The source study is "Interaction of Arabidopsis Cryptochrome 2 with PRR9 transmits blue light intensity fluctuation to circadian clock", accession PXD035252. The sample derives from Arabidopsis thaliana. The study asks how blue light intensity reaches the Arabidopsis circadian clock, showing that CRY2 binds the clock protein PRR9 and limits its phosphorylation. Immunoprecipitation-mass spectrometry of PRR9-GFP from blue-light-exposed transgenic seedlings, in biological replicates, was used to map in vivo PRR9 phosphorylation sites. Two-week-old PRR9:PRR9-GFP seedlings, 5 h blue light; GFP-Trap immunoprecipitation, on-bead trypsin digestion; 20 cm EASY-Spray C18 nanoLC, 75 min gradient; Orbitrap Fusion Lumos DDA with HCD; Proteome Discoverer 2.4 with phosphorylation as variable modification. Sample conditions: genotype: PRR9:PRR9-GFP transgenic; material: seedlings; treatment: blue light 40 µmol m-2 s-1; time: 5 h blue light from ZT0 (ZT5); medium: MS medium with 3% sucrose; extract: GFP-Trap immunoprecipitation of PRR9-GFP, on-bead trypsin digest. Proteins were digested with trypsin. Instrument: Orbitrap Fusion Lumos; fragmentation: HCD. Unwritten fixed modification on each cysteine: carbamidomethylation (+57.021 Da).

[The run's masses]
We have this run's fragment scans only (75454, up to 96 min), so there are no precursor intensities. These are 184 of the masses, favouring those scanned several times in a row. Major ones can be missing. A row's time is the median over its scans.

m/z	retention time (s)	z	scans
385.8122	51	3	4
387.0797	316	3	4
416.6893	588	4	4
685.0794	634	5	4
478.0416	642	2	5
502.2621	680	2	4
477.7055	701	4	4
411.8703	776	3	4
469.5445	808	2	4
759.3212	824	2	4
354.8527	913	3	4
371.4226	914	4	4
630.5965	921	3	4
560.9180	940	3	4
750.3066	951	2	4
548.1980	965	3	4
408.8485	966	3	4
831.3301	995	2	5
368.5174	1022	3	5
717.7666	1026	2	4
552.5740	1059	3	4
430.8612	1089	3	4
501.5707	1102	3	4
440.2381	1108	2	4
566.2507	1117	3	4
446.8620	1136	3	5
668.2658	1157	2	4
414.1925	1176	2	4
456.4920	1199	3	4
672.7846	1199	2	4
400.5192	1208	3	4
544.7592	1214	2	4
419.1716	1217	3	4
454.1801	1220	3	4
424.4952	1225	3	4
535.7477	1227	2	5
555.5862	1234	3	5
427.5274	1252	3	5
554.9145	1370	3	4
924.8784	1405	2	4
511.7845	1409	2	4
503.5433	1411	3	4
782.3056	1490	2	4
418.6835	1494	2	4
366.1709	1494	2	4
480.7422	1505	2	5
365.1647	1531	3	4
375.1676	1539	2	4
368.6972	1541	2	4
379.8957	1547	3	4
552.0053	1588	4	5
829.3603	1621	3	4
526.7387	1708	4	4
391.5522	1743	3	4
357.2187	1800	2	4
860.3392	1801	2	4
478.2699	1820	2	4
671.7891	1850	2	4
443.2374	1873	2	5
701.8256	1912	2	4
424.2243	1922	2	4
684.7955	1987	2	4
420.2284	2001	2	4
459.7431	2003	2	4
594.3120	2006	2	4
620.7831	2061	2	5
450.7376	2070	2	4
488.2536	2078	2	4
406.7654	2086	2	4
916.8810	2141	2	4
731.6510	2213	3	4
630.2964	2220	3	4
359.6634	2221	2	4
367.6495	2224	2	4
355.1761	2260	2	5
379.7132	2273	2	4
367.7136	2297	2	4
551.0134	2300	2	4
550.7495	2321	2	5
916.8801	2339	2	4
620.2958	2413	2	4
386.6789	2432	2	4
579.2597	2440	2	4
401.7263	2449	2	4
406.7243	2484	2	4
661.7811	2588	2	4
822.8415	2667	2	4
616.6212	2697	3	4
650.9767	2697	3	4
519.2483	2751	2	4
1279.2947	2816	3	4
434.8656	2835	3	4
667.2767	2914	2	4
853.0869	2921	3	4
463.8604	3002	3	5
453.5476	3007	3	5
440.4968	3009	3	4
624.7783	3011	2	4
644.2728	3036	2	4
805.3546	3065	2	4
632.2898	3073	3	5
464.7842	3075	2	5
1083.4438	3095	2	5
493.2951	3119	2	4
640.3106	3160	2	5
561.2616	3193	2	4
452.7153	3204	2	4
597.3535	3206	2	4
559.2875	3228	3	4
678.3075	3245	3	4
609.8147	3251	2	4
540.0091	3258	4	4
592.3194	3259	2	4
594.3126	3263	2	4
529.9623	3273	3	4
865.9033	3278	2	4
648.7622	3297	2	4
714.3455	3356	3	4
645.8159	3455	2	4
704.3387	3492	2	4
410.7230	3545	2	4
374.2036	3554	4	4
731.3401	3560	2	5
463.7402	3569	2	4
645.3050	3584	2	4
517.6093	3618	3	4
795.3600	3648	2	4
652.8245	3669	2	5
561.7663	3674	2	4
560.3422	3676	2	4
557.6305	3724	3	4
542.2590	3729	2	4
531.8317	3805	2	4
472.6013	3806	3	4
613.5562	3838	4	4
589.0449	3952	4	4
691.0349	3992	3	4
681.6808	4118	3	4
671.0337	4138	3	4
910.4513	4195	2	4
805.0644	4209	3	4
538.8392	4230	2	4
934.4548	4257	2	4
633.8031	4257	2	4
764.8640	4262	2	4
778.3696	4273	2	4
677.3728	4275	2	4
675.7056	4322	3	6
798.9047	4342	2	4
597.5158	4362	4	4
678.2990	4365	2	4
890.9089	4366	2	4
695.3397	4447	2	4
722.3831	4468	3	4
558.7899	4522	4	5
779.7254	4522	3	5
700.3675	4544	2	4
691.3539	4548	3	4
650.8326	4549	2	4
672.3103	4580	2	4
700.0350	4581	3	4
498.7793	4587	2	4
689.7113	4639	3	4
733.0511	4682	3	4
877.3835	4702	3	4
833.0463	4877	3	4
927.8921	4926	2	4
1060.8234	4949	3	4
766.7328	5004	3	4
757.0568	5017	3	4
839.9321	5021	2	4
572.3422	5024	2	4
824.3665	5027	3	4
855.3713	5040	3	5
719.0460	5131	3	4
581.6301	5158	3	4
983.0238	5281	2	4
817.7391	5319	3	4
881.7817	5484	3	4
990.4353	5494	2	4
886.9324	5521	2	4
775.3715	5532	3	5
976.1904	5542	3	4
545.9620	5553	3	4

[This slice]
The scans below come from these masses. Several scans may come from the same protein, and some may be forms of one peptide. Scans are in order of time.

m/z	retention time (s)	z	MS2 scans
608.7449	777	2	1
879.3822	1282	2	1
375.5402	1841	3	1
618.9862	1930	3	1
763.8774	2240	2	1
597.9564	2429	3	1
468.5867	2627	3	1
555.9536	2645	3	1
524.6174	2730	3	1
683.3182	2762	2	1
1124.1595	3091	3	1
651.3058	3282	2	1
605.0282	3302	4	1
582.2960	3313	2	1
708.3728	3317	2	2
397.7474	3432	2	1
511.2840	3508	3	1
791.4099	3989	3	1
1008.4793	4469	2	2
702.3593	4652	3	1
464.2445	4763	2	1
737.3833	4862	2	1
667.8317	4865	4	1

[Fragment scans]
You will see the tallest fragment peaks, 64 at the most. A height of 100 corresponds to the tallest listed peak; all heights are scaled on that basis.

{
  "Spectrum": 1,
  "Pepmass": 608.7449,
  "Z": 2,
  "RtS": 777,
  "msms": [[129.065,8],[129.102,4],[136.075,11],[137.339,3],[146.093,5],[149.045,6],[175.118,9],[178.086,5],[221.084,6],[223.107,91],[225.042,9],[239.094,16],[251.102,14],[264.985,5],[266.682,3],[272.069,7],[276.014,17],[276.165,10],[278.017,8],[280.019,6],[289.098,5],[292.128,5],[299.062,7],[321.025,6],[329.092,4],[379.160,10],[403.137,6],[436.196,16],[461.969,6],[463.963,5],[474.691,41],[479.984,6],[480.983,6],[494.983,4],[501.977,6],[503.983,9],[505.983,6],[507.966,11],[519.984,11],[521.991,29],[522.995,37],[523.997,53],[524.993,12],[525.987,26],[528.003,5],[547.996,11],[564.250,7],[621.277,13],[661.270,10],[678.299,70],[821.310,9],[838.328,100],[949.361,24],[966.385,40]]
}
Peptide: SYQCGGQCTR, firm
From: Gibberellin-regulated protein 6 (GASA6, Q6NMQ7)
What each peak is:
imm Y	136.075
y1	175.118
a2	223.107
b2	251.102
y2	276.165
internal-QC	289.098
internal-YQ	292.128
b3	379.160
internal-QCGG	403.137
y3	436.196
y8-H2O 2+	474.691
y4	564.250
y5	621.277
y6-NH3	661.270
y6	678.299
y7	838.328
y8-NH3	949.361
y8	966.385

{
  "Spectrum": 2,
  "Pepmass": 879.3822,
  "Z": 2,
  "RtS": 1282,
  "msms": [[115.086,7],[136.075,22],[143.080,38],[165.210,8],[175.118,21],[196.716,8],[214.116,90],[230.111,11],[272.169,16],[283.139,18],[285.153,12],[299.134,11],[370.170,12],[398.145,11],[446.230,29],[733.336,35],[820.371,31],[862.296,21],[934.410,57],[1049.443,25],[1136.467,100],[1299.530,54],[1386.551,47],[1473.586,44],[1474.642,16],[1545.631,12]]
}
Peptide: AAAASSYSDNSGTESSPR, firm
From: Dynamin-2A (DRP2A, Q9SE83)
What each peak is:
a2	115.086
imm Y	136.075
b2	143.080
y1	175.118
b3	214.116
internal-AAS	230.111
y2	272.169
b4	285.153
y4	446.230
y7	733.336
y8	820.371
y9	934.410
y10	1049.443
y11	1136.467
y12	1299.530
y13	1386.551
y14	1473.586

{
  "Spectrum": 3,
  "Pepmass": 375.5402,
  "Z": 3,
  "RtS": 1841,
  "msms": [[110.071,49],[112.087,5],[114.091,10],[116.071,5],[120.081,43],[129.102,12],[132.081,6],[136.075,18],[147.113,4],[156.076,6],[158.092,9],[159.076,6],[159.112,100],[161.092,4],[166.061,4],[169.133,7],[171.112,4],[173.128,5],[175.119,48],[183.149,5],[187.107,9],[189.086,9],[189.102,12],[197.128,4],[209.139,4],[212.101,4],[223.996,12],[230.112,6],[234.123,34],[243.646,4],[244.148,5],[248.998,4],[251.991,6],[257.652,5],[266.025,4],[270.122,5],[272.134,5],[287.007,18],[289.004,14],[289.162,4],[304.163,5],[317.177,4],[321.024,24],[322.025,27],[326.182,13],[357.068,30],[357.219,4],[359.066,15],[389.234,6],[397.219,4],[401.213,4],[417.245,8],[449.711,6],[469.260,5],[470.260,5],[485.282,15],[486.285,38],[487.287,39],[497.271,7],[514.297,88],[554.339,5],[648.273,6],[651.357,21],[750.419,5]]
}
Peptide: SVTSVHPLER, firm
From: Gamma-tubulin complex component 4 (GCP4, Q9M350)
What each peak is:
imm H	110.071
imm R-NH3	112.087
y1-NH3	158.092
a2	159.112
internal-TS-CO	161.092
y1	175.119
b2	187.107
internal-TS	189.086
y4 2+	257.652
y2	304.163
y5-H2O 2+	317.177
y5 2+	326.182
y3	417.245
y4-NH3	497.271
y4	514.297
y5	651.357
y6	750.419

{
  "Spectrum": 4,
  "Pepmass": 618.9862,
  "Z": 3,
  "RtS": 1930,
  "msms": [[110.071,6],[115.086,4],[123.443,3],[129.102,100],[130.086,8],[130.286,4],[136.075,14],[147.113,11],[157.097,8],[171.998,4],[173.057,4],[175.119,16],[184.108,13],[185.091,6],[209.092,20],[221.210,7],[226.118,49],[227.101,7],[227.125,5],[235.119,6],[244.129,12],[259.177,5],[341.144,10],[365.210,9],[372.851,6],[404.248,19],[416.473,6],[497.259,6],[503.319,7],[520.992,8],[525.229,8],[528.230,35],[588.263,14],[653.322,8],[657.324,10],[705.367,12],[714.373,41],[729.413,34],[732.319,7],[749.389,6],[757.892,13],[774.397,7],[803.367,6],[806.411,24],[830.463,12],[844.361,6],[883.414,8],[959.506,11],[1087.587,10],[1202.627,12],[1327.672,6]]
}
Peptide: DKPSPQDKETPEVSGLK, firm
From: Dynamin-2A (DRP2A, Q9SE83)
What each peak is:
y1-H2O	129.102
y1-NH3	130.086
y1	147.113
internal-PS-CO	157.097
internal-PS	185.091
b2-H2O	226.118
b2-NH3	227.101
b2	244.129
internal-PQD	341.144
y7 2+	365.210
y4	404.248
y5	503.319
internal-PSPQD	525.229
b6	653.322
y12-NH3 2+	657.324
y13-H2O 2+	705.367
y13 2+	714.373
y7	729.413
y14 2+	757.892
y15 2+	806.411
y8	830.463
y9	959.506
y10	1087.587
y11	1202.627

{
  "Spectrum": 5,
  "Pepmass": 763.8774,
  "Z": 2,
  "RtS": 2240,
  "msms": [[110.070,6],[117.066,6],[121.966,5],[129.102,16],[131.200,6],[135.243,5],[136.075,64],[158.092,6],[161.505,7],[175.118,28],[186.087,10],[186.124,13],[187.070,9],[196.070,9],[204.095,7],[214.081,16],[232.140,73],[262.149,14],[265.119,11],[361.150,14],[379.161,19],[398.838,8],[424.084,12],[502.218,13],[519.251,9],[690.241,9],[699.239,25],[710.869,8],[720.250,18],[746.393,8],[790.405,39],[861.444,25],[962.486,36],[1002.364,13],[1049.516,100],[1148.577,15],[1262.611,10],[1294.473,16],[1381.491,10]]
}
Peptide: YTNVSTAGTIQESR, firm
From: Lariat debranching enzyme (DBR1, Q94K01)
What each peak is:
imm Y	136.075
y1-NH3	158.092
y1	175.118
y2	262.149
b2	265.119
b3-H2O	361.150
b3	379.161
y4-NH3	502.218
y4	519.251
y7	790.405
y8	861.444
y9	962.486
y10	1049.516
y11	1148.577
y12	1262.611

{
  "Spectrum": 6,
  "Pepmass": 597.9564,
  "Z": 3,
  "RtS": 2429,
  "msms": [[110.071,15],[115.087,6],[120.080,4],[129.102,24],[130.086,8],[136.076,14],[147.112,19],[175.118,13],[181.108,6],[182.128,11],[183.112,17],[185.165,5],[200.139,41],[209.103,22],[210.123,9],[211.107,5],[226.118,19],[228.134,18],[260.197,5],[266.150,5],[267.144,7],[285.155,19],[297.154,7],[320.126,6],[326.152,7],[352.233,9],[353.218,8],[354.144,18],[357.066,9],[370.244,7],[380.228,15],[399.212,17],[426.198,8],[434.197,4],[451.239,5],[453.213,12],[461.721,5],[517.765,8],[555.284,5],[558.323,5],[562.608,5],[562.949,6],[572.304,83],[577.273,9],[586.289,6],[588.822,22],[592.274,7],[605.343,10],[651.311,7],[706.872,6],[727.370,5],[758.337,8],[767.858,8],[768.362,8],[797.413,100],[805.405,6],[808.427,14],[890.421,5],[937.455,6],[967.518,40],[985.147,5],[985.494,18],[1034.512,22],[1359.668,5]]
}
Peptide: KEAEYHPESYGPGSLK, firm
From: Gibberellin-regulated protein 6 (GASA6, Q6NMQ7)
What each peak is:
imm H	110.071
y1-H2O	129.102
y1-NH3	130.086
imm Y	136.076
y1	147.112
y2	260.197
y10 2+	517.765
y6	558.323
y11 2+	586.289
p-NH3 3+	592.274
b6	758.337
y14 2+	767.858
y14 2+ isotope	768.362
y8	808.427
y9	937.455
y10	1034.512

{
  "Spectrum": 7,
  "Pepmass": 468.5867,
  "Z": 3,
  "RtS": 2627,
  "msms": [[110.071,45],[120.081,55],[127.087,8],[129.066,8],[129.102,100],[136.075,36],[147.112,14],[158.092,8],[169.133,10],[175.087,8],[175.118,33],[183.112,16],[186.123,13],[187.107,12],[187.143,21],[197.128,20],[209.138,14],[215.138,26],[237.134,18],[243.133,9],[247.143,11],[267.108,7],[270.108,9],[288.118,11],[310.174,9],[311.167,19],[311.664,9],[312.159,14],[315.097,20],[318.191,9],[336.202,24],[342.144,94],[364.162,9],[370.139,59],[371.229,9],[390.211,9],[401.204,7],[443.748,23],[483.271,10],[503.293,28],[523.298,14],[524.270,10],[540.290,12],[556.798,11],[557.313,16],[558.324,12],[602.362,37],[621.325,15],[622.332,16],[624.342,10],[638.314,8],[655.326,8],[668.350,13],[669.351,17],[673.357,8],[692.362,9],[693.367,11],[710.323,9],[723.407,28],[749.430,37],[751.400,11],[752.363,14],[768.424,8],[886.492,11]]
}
Peptide: KYPEHFVINTR, firm
From: FHA domain-containing protein FHA2 (FHA2, Q9SFV2)
What each peak is:
imm H	110.071
imm F	120.081
imm Y	136.075
y1-NH3	158.092
y1	175.118
internal-PEH	364.162
y3	390.211
y7 2+	443.748
y4	503.293
y9 2+	556.798
y5	602.362
b5	655.326
y6	749.430
y7	886.492

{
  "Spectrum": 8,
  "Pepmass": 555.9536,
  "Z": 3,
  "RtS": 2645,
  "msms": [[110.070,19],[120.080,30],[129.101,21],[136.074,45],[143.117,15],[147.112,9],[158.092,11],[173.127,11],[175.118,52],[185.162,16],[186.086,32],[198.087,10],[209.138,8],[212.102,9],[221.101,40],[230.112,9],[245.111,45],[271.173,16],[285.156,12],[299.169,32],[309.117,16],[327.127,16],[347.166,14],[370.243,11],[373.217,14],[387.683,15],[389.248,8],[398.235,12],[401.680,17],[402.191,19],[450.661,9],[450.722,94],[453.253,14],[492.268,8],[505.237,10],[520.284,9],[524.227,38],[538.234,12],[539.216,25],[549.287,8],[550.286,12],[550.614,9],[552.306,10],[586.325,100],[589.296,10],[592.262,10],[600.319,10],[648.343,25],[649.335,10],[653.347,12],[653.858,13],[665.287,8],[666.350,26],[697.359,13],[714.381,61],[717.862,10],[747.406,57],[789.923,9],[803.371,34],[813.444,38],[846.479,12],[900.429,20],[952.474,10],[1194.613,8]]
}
Peptide: QSQQPNHVVQFPTR, firm
From: Beta-amylase 8 (BAM8, Q9FH80)
What each peak is:
imm H	110.070
imm F	120.080
y1-NH3	158.092
y1	175.118
b2-H2O	198.087
b3-NH3	327.127
y3	373.217
b7-H2O 2+	401.680
y8 2+	492.268
y4	520.284
y9 2+	549.287
y10-NH3 2+	589.296
y5	648.343
b6-H2O	665.287
y6	747.406
y7	846.479
y10	1194.613

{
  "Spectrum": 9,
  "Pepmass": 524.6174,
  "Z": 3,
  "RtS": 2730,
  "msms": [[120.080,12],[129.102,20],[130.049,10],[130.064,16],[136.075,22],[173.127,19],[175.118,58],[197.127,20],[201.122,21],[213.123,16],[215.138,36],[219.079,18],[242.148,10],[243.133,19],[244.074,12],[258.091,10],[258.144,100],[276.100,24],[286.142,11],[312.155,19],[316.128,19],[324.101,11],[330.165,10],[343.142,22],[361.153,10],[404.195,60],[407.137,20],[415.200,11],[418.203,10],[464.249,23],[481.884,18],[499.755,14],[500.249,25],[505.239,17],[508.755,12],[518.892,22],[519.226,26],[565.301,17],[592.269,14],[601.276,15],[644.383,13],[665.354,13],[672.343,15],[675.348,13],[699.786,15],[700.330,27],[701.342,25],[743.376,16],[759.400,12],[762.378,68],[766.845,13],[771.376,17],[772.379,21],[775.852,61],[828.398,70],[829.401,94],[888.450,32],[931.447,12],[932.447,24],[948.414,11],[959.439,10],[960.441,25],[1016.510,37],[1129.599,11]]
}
Peptide: IESLIQEDQNVKR, firm
From: Dynamin-2A (DRP2A, Q9SE83) (or a close relative)
What each peak is:
y1	175.118
a2	215.138
b2	243.133
b3-H2O	312.155
b3	330.165
y8-H2O 2+	499.755
y8-NH3 2+	500.249
y8 2+	508.755
y9 2+	565.301
y5	644.383
y11 2+	665.354
y6	759.400
y7	888.450
y8	1016.510
y9	1129.599

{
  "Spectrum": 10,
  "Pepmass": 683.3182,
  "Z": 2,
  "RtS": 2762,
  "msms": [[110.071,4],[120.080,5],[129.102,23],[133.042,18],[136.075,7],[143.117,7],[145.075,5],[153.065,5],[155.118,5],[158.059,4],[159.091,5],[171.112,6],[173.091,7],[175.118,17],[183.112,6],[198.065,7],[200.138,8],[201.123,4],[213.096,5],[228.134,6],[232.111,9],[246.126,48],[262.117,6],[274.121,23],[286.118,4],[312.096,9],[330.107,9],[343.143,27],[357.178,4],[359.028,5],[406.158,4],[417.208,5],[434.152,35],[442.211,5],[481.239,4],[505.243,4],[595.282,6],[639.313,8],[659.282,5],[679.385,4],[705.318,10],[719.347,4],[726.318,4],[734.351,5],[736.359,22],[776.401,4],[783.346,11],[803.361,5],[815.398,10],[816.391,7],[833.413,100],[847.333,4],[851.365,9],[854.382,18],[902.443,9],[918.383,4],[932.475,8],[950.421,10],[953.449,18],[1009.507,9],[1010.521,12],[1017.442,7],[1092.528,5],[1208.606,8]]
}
Peptide: CLCVPPGTYGNK, firm
From: Gibberellin-regulated protein 6 (GASA6, Q6NMQ7) (or a close relative)
What each peak is:
y1-H2O	129.102
a1	133.042
imm Y	136.075
a2	246.126
b2	274.121
a3	406.158
y8 2+	417.208
b3	434.152
y4	481.239
y6	639.313
y7	736.359
y8-H2O	815.398
y8-NH3	816.391
y8	833.413
y9	932.475

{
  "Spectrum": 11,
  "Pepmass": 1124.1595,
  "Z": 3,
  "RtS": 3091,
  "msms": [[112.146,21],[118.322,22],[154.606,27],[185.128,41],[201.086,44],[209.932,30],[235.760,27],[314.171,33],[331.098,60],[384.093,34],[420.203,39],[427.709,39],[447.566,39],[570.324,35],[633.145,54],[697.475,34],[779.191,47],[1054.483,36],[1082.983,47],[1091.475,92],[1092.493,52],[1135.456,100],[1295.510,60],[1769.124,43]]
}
Peptide: LAEQGVDAENCPPGQHSGLICPTCEGGNSGEK selected as M+2, tentative
From: Twinkle homolog protein, chloroplastic/mitochondrial (At1g30680, B5X582), if the peptide is right
What each peak is:
b2	185.128
b3	314.171
y4	420.203
y21-NH3 2+	1082.983
y21 2+	1091.475
y11	1135.456
y12	1295.510

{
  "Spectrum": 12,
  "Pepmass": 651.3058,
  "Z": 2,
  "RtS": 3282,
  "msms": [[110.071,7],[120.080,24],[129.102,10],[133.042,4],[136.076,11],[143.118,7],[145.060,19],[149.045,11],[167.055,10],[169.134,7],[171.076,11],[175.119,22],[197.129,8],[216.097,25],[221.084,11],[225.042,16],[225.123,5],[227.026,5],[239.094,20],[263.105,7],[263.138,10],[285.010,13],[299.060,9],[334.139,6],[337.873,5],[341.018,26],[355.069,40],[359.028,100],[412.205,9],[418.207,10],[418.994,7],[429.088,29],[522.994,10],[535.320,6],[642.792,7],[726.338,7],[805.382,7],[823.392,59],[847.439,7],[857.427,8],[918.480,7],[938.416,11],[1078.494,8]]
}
Peptide: none found

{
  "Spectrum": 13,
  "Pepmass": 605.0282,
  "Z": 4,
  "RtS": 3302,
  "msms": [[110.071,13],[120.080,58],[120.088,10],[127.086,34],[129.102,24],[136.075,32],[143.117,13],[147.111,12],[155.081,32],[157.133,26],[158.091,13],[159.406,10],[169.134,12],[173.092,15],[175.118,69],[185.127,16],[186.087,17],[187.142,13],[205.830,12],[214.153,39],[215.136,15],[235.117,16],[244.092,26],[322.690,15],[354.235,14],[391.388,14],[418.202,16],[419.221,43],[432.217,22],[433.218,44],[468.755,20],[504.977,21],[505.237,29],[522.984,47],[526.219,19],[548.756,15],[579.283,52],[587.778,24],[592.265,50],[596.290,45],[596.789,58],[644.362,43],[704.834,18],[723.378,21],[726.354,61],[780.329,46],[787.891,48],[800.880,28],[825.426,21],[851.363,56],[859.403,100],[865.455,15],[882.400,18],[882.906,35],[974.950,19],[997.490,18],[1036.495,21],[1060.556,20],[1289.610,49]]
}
Peptide: GPENAGQYSSHPHETVFFQER, firm
From: Beta-amylase 8 (BAM8, Q9FH80)
What each peak is:
imm H	110.071
imm F	120.080
a2	127.086
imm Y	136.075
b2	155.081
y1-NH3	158.091
y1	175.118
y3	432.217
y12 3+	505.237
b6	526.219
y4	579.283
y9-H2O 2+	587.778
y9 2+	596.789
y11-H2O 2+	704.834
y5	726.354
y13 2+	800.880
y6	825.426
y14 2+	882.400
y14 2+ isotope	882.906
y16 2+	974.950
y10	1289.610

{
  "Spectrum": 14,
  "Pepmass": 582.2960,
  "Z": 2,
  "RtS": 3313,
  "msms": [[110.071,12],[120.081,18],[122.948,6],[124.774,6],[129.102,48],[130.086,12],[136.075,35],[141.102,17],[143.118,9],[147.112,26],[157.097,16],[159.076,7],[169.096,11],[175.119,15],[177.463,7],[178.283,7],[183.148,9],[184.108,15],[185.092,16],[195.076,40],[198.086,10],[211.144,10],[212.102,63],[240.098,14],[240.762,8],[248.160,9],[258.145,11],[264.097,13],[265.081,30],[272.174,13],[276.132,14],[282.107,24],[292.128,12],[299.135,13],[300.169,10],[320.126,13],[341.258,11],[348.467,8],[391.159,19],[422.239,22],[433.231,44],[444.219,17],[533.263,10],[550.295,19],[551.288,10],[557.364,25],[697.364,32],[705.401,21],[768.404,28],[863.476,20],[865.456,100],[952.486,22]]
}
Peptide: NPSPAFQFQK, firm
From: Gamma-tubulin complex component 4 (GCP4, Q9M350)
What each peak is:
imm F	120.081
y1-H2O	129.102
y1-NH3	130.086
internal-PA-CO	141.102
y1	147.112
internal-PS-CO	157.097
internal-PA	169.096
a2	184.108
internal-PS	185.092
b2-NH3	195.076
b2	212.102
y2-NH3	258.145
internal-FQ	276.132
b3-NH3	282.107
b3	299.135
y3	422.239
y7 2+	433.231
y4-NH3	533.263
y4	550.295
y5	697.364
y6	768.404
y7	865.456
y8	952.486

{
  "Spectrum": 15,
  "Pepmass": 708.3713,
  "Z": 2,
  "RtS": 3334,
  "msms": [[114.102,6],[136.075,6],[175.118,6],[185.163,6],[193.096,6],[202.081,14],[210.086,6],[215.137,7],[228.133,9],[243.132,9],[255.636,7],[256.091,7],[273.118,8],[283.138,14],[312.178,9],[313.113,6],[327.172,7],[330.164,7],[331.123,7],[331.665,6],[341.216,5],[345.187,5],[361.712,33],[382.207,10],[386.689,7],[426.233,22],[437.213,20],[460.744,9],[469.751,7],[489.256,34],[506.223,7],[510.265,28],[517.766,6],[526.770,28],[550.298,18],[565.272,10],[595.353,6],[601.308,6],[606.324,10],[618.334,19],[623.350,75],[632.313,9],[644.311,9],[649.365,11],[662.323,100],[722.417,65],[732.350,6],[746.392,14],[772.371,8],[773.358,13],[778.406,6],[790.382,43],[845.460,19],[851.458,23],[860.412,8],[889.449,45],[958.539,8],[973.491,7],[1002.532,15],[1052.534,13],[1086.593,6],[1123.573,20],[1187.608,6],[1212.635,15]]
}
Compared with scan 9, the neutral mass is about 156.10 Da lighter. The peaks in common include scan 9's b2 and b3. Shifted by that mass: scan 9's y7 to 732.350 (y6 here), y8 to 860.412 (y7 here), y9 to 973.491 (y8 here).
Peptide: IESLIQEDQNVK, good
From: Dynamin-2A (DRP2A, Q9SE83) (or a close relative)
What each peak is:
a2	215.137
b2	243.132
b3	330.164
y6	732.350
y7	860.412
y8	973.491

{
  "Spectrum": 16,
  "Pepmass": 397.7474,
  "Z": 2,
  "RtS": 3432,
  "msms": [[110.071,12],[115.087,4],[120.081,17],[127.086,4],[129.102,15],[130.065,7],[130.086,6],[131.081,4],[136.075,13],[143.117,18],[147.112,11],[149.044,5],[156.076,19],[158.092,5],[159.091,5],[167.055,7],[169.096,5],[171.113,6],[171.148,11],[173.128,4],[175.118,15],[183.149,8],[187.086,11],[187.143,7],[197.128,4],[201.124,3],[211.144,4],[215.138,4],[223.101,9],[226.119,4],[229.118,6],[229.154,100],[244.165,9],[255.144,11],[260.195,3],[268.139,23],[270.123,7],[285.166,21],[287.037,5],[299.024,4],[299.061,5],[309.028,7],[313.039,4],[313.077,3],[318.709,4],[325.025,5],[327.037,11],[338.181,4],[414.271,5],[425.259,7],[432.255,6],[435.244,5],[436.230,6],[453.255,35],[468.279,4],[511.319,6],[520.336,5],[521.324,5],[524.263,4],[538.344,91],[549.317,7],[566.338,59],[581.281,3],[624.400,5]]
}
Peptide: unidentified

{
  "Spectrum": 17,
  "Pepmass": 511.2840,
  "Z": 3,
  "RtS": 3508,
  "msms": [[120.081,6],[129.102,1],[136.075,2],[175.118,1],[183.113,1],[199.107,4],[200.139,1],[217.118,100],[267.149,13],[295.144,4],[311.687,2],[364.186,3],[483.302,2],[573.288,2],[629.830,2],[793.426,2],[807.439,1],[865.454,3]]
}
Peptide: VLRNPSPAFQFQK, tentative
From: Gamma-tubulin complex component 4 (GCP4, Q9M350), if the peptide is right
What each peak is:
imm F	120.081
y1-H2O	129.102
b4	483.302
y10-H2O 2+	573.288
y7	865.454

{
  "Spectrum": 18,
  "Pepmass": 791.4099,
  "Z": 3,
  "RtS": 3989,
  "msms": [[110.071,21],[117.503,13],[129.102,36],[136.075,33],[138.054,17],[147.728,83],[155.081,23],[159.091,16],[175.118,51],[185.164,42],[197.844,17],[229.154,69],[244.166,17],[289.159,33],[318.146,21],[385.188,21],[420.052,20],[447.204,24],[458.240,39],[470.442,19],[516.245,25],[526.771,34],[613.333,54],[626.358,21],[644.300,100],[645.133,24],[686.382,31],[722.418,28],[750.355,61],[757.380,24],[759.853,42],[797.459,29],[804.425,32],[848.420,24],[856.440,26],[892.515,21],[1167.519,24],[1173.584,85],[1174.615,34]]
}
Peptide: KLQQTPTPMATPGYVIPEENR selected as M+2, good
From: hypothetical protein (AN1_LOCUS26742, A0A654GF01)
What each peak is:
imm Y	136.075
y1	175.118
y2	289.159
internal-PGY	318.146
y5	644.300
y6	757.380
b7	797.459
y7	856.440
y10	1173.584

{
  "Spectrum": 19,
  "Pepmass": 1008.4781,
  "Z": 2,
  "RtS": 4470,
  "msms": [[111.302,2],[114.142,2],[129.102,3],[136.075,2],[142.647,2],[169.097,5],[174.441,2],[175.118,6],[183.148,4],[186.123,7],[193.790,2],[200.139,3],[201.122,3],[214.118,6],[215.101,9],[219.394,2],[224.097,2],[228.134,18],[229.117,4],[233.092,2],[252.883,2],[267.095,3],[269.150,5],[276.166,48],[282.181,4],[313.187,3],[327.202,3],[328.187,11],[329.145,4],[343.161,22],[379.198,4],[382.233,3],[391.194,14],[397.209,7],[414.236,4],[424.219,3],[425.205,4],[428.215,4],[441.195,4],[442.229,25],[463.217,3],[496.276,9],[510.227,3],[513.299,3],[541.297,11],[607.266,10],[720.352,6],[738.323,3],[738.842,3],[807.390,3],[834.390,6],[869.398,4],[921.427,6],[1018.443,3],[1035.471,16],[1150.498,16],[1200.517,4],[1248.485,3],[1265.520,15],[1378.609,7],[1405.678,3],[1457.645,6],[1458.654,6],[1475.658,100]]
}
Peptide: VDLNVPLDDNSNITDDTR, firm
From: Phosphoglycerate kinase 3, cytosolic (PGK3, Q9SAJ4)
What each peak is:
y1	175.118
internal-NV-CO	186.123
internal-LN-CO	200.139
internal-DL-CO	201.122
internal-NV	214.118
b2	215.101
internal-LN	228.134
internal-DL	229.117
y2	276.166
internal-LNV	327.202
b3	328.187
internal-DLN	343.161
y3	391.194
a4	414.236
b4-H2O	424.219
b4-NH3	425.205
internal-PLDD	441.195
b4	442.229
a5	513.299
b5	541.297
y5	607.266
y6	720.352
y7	834.390
y8	921.427
y9-NH3	1018.443
y9	1035.471
y10	1150.498
y11-NH3	1248.485
y11	1265.520
y12	1378.609
y13-H2O	1457.645
y13-H2O isotope	1458.654
y13	1475.658

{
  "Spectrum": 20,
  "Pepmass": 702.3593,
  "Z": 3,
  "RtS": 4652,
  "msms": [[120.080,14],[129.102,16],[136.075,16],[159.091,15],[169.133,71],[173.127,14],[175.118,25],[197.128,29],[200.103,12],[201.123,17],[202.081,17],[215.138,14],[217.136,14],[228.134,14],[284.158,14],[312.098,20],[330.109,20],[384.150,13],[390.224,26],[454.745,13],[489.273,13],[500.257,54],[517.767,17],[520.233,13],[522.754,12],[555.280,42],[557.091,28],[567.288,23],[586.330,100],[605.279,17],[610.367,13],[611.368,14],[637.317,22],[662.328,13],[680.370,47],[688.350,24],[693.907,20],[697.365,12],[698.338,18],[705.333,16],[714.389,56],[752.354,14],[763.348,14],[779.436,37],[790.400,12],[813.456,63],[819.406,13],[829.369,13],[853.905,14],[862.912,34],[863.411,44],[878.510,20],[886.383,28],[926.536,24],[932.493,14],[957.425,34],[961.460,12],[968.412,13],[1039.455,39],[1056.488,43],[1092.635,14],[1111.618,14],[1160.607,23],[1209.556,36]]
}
Peptide: LAPVSLDSIGIAESDHPGNGR, firm
From: Beta-amylase 8 (BAM8, Q9FH80)
What each peak is:
y1	175.118
internal-PVS	284.158
y5	500.257
y10 2+	520.233
y12 2+	605.279
y6	637.317
y14 2+	705.333
y7	752.354
y16 2+	819.406
y17-H2O 2+	853.905
y17 2+	862.912
y17 2+ isotope	863.411
b9-H2O	878.510
y9	968.412
y10	1039.455
y12	1209.556

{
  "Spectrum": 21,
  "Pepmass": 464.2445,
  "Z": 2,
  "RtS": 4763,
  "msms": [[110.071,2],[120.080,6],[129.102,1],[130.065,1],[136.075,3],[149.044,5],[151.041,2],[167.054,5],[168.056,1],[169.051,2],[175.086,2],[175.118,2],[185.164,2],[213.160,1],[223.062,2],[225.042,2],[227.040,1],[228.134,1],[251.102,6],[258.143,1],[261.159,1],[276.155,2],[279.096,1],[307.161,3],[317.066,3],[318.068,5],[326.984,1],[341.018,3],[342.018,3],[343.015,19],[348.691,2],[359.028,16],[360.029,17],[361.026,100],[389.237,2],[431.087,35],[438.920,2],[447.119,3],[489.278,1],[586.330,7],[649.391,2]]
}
Peptide: DYFLLEK, good
From: Gamma-tubulin complex component 4 (GCP4, Q9M350)
What each peak is:
imm F	120.080
y1-H2O	129.102
imm Y	136.075
a2	251.102
y2-H2O	258.143
y2	276.155
b2	279.096
y3	389.237
y5	649.391

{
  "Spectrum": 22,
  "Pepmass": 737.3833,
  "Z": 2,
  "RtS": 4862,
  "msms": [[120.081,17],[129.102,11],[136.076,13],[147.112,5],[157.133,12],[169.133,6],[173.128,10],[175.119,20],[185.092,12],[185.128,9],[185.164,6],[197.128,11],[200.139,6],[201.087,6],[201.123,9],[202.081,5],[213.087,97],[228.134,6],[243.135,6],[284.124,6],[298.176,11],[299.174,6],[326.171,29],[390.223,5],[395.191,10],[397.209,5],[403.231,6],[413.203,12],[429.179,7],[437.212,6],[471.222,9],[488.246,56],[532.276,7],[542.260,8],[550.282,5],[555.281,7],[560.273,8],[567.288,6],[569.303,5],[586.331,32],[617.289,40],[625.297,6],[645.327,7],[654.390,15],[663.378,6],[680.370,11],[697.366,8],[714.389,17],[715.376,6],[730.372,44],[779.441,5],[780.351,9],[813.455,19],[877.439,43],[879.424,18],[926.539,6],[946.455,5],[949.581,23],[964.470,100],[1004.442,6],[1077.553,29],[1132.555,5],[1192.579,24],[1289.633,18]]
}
Peptide: LAPDISFIEPSER, firm
From: Gamma-tubulin complex component 4 (GCP4, Q9M350)
What each peak is:
imm F	120.081
a2	157.133
internal-IS-CO	173.128
y1	175.119
internal-PS	185.092
b2	185.128
internal-IS	201.123
internal-PD	213.087
internal-IE	243.135
internal-APD	284.124
internal-PDI	326.171
b4	397.209
internal-PDIS	413.203
y4-NH3	471.222
y4	488.246
internal-PDISF	560.273
y5	617.289
y11 2+	645.327
y6	730.372
y7	877.439
y8-H2O	946.455
y8	964.470
y9	1077.553
y10	1192.579
y11	1289.633

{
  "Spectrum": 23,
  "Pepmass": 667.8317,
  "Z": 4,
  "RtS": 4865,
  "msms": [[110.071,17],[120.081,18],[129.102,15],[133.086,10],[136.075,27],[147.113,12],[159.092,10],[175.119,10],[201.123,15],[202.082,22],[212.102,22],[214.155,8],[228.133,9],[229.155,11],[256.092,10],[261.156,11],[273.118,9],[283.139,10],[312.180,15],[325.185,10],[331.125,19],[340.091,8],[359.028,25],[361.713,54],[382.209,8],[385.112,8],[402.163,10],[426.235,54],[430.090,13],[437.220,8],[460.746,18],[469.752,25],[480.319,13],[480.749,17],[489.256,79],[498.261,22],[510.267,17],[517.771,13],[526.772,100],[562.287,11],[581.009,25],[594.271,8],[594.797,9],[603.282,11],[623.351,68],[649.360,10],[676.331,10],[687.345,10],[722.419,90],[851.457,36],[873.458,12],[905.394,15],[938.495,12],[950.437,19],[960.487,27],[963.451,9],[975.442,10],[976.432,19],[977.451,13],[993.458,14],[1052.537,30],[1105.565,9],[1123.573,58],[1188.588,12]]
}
Peptide: QLQHWDGGAPNLYDISGSAHFINK, good
From: Twinkle homolog protein, chloroplastic/mitochondrial (At1g30680, B5X582)
What each peak is:
imm H	110.071
imm F	120.081
y1-H2O	129.102
imm Y	136.075
y1	147.113
imm W	159.092
a2	214.155
y2	261.156
internal-APN	283.139
internal-PNL	325.185
y9 2+	480.749
b4-H2O	489.256
b11-NH3 2+	594.271
y11 2+	594.797
y12 2+	676.331
y8	873.458
b8-NH3	905.394
y9	960.487
b9-H2O	975.442
b9-NH3	976.432
b9	993.458
y11	1188.588

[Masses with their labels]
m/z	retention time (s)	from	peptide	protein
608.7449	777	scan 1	SYQCGGQCTR	GASA6
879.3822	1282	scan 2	AAAASSYSDNSGTESSPR	DRP2A
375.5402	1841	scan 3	SVTSVHPLER	GCP4
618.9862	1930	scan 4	DKPSPQDKETPEVSGLK	DRP2A
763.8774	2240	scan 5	YTNVSTAGTIQESR	DBR1
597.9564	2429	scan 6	KEAEYHPESYGPGSLK	GASA6
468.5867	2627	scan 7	KYPEHFVINTR	FHA2
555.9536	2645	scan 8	QSQQPNHVVQFPTR	BAM8
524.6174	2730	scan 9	IESLIQEDQNVKR	DRP2A (or a close relative)
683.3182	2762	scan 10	CLCVPPGTYGNK	GASA6 (or a close relative)
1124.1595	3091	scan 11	LAEQGVDAENCPPGQHSGLICPTCEGGNSGEK selected as M+2 (uncertain)	At1g30680, if the peptide is right
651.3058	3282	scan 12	unassigned	-
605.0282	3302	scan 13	GPENAGQYSSHPHETVFFQER	BAM8
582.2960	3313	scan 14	NPSPAFQFQK	GCP4
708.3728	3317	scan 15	IESLIQEDQNVK	DRP2A (or a close relative)
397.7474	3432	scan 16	unassigned	-
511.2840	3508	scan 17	VLRNPSPAFQFQK (uncertain)	GCP4, if the peptide is right
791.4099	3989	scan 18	KLQQTPTPMATPGYVIPEENR selected as M+2	hypothetical protein (A0A654GF01)
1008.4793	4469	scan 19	VDLNVPLDDNSNITDDTR	PGK3
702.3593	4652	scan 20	LAPVSLDSIGIAESDHPGNGR	BAM8
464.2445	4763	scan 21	DYFLLEK	GCP4
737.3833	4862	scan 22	LAPDISFIEPSER	GCP4
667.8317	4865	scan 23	QLQHWDGGAPNLYDISGSAHFINK	At1g30680

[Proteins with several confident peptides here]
- Scans 1, 6 and 10: 3 peptides of Gibberellin-regulated protein 6 (GASA6, Q6NMQ7). These scans cover residues 24-49 and 71-82 of its 101 residues. 1 of the peptides could also come from a close relative.
- Scans 2, 4, 9 and 15: 4 peptides of Dynamin-2A (DRP2A, Q9SE83). These scans cover residues 550-566, 784-796 and 822-839 of its 914 residues. 2 of the peptides could also come from a close relative.
- Scans 3, 14, 21 and 22: 4 peptides of Gamma-tubulin complex component 4 (GCP4, Q9M350). These scans cover residues 45-57, 88-97, 302-311 and 410-416 of its 745 residues. Scan 17 may belong here too.
- Scans 8, 13 and 20: 3 peptides of Beta-amylase 8 (BAM8, Q9FH80). These scans cover residues 152-165, 198-218 and 475-495 of its 689 residues.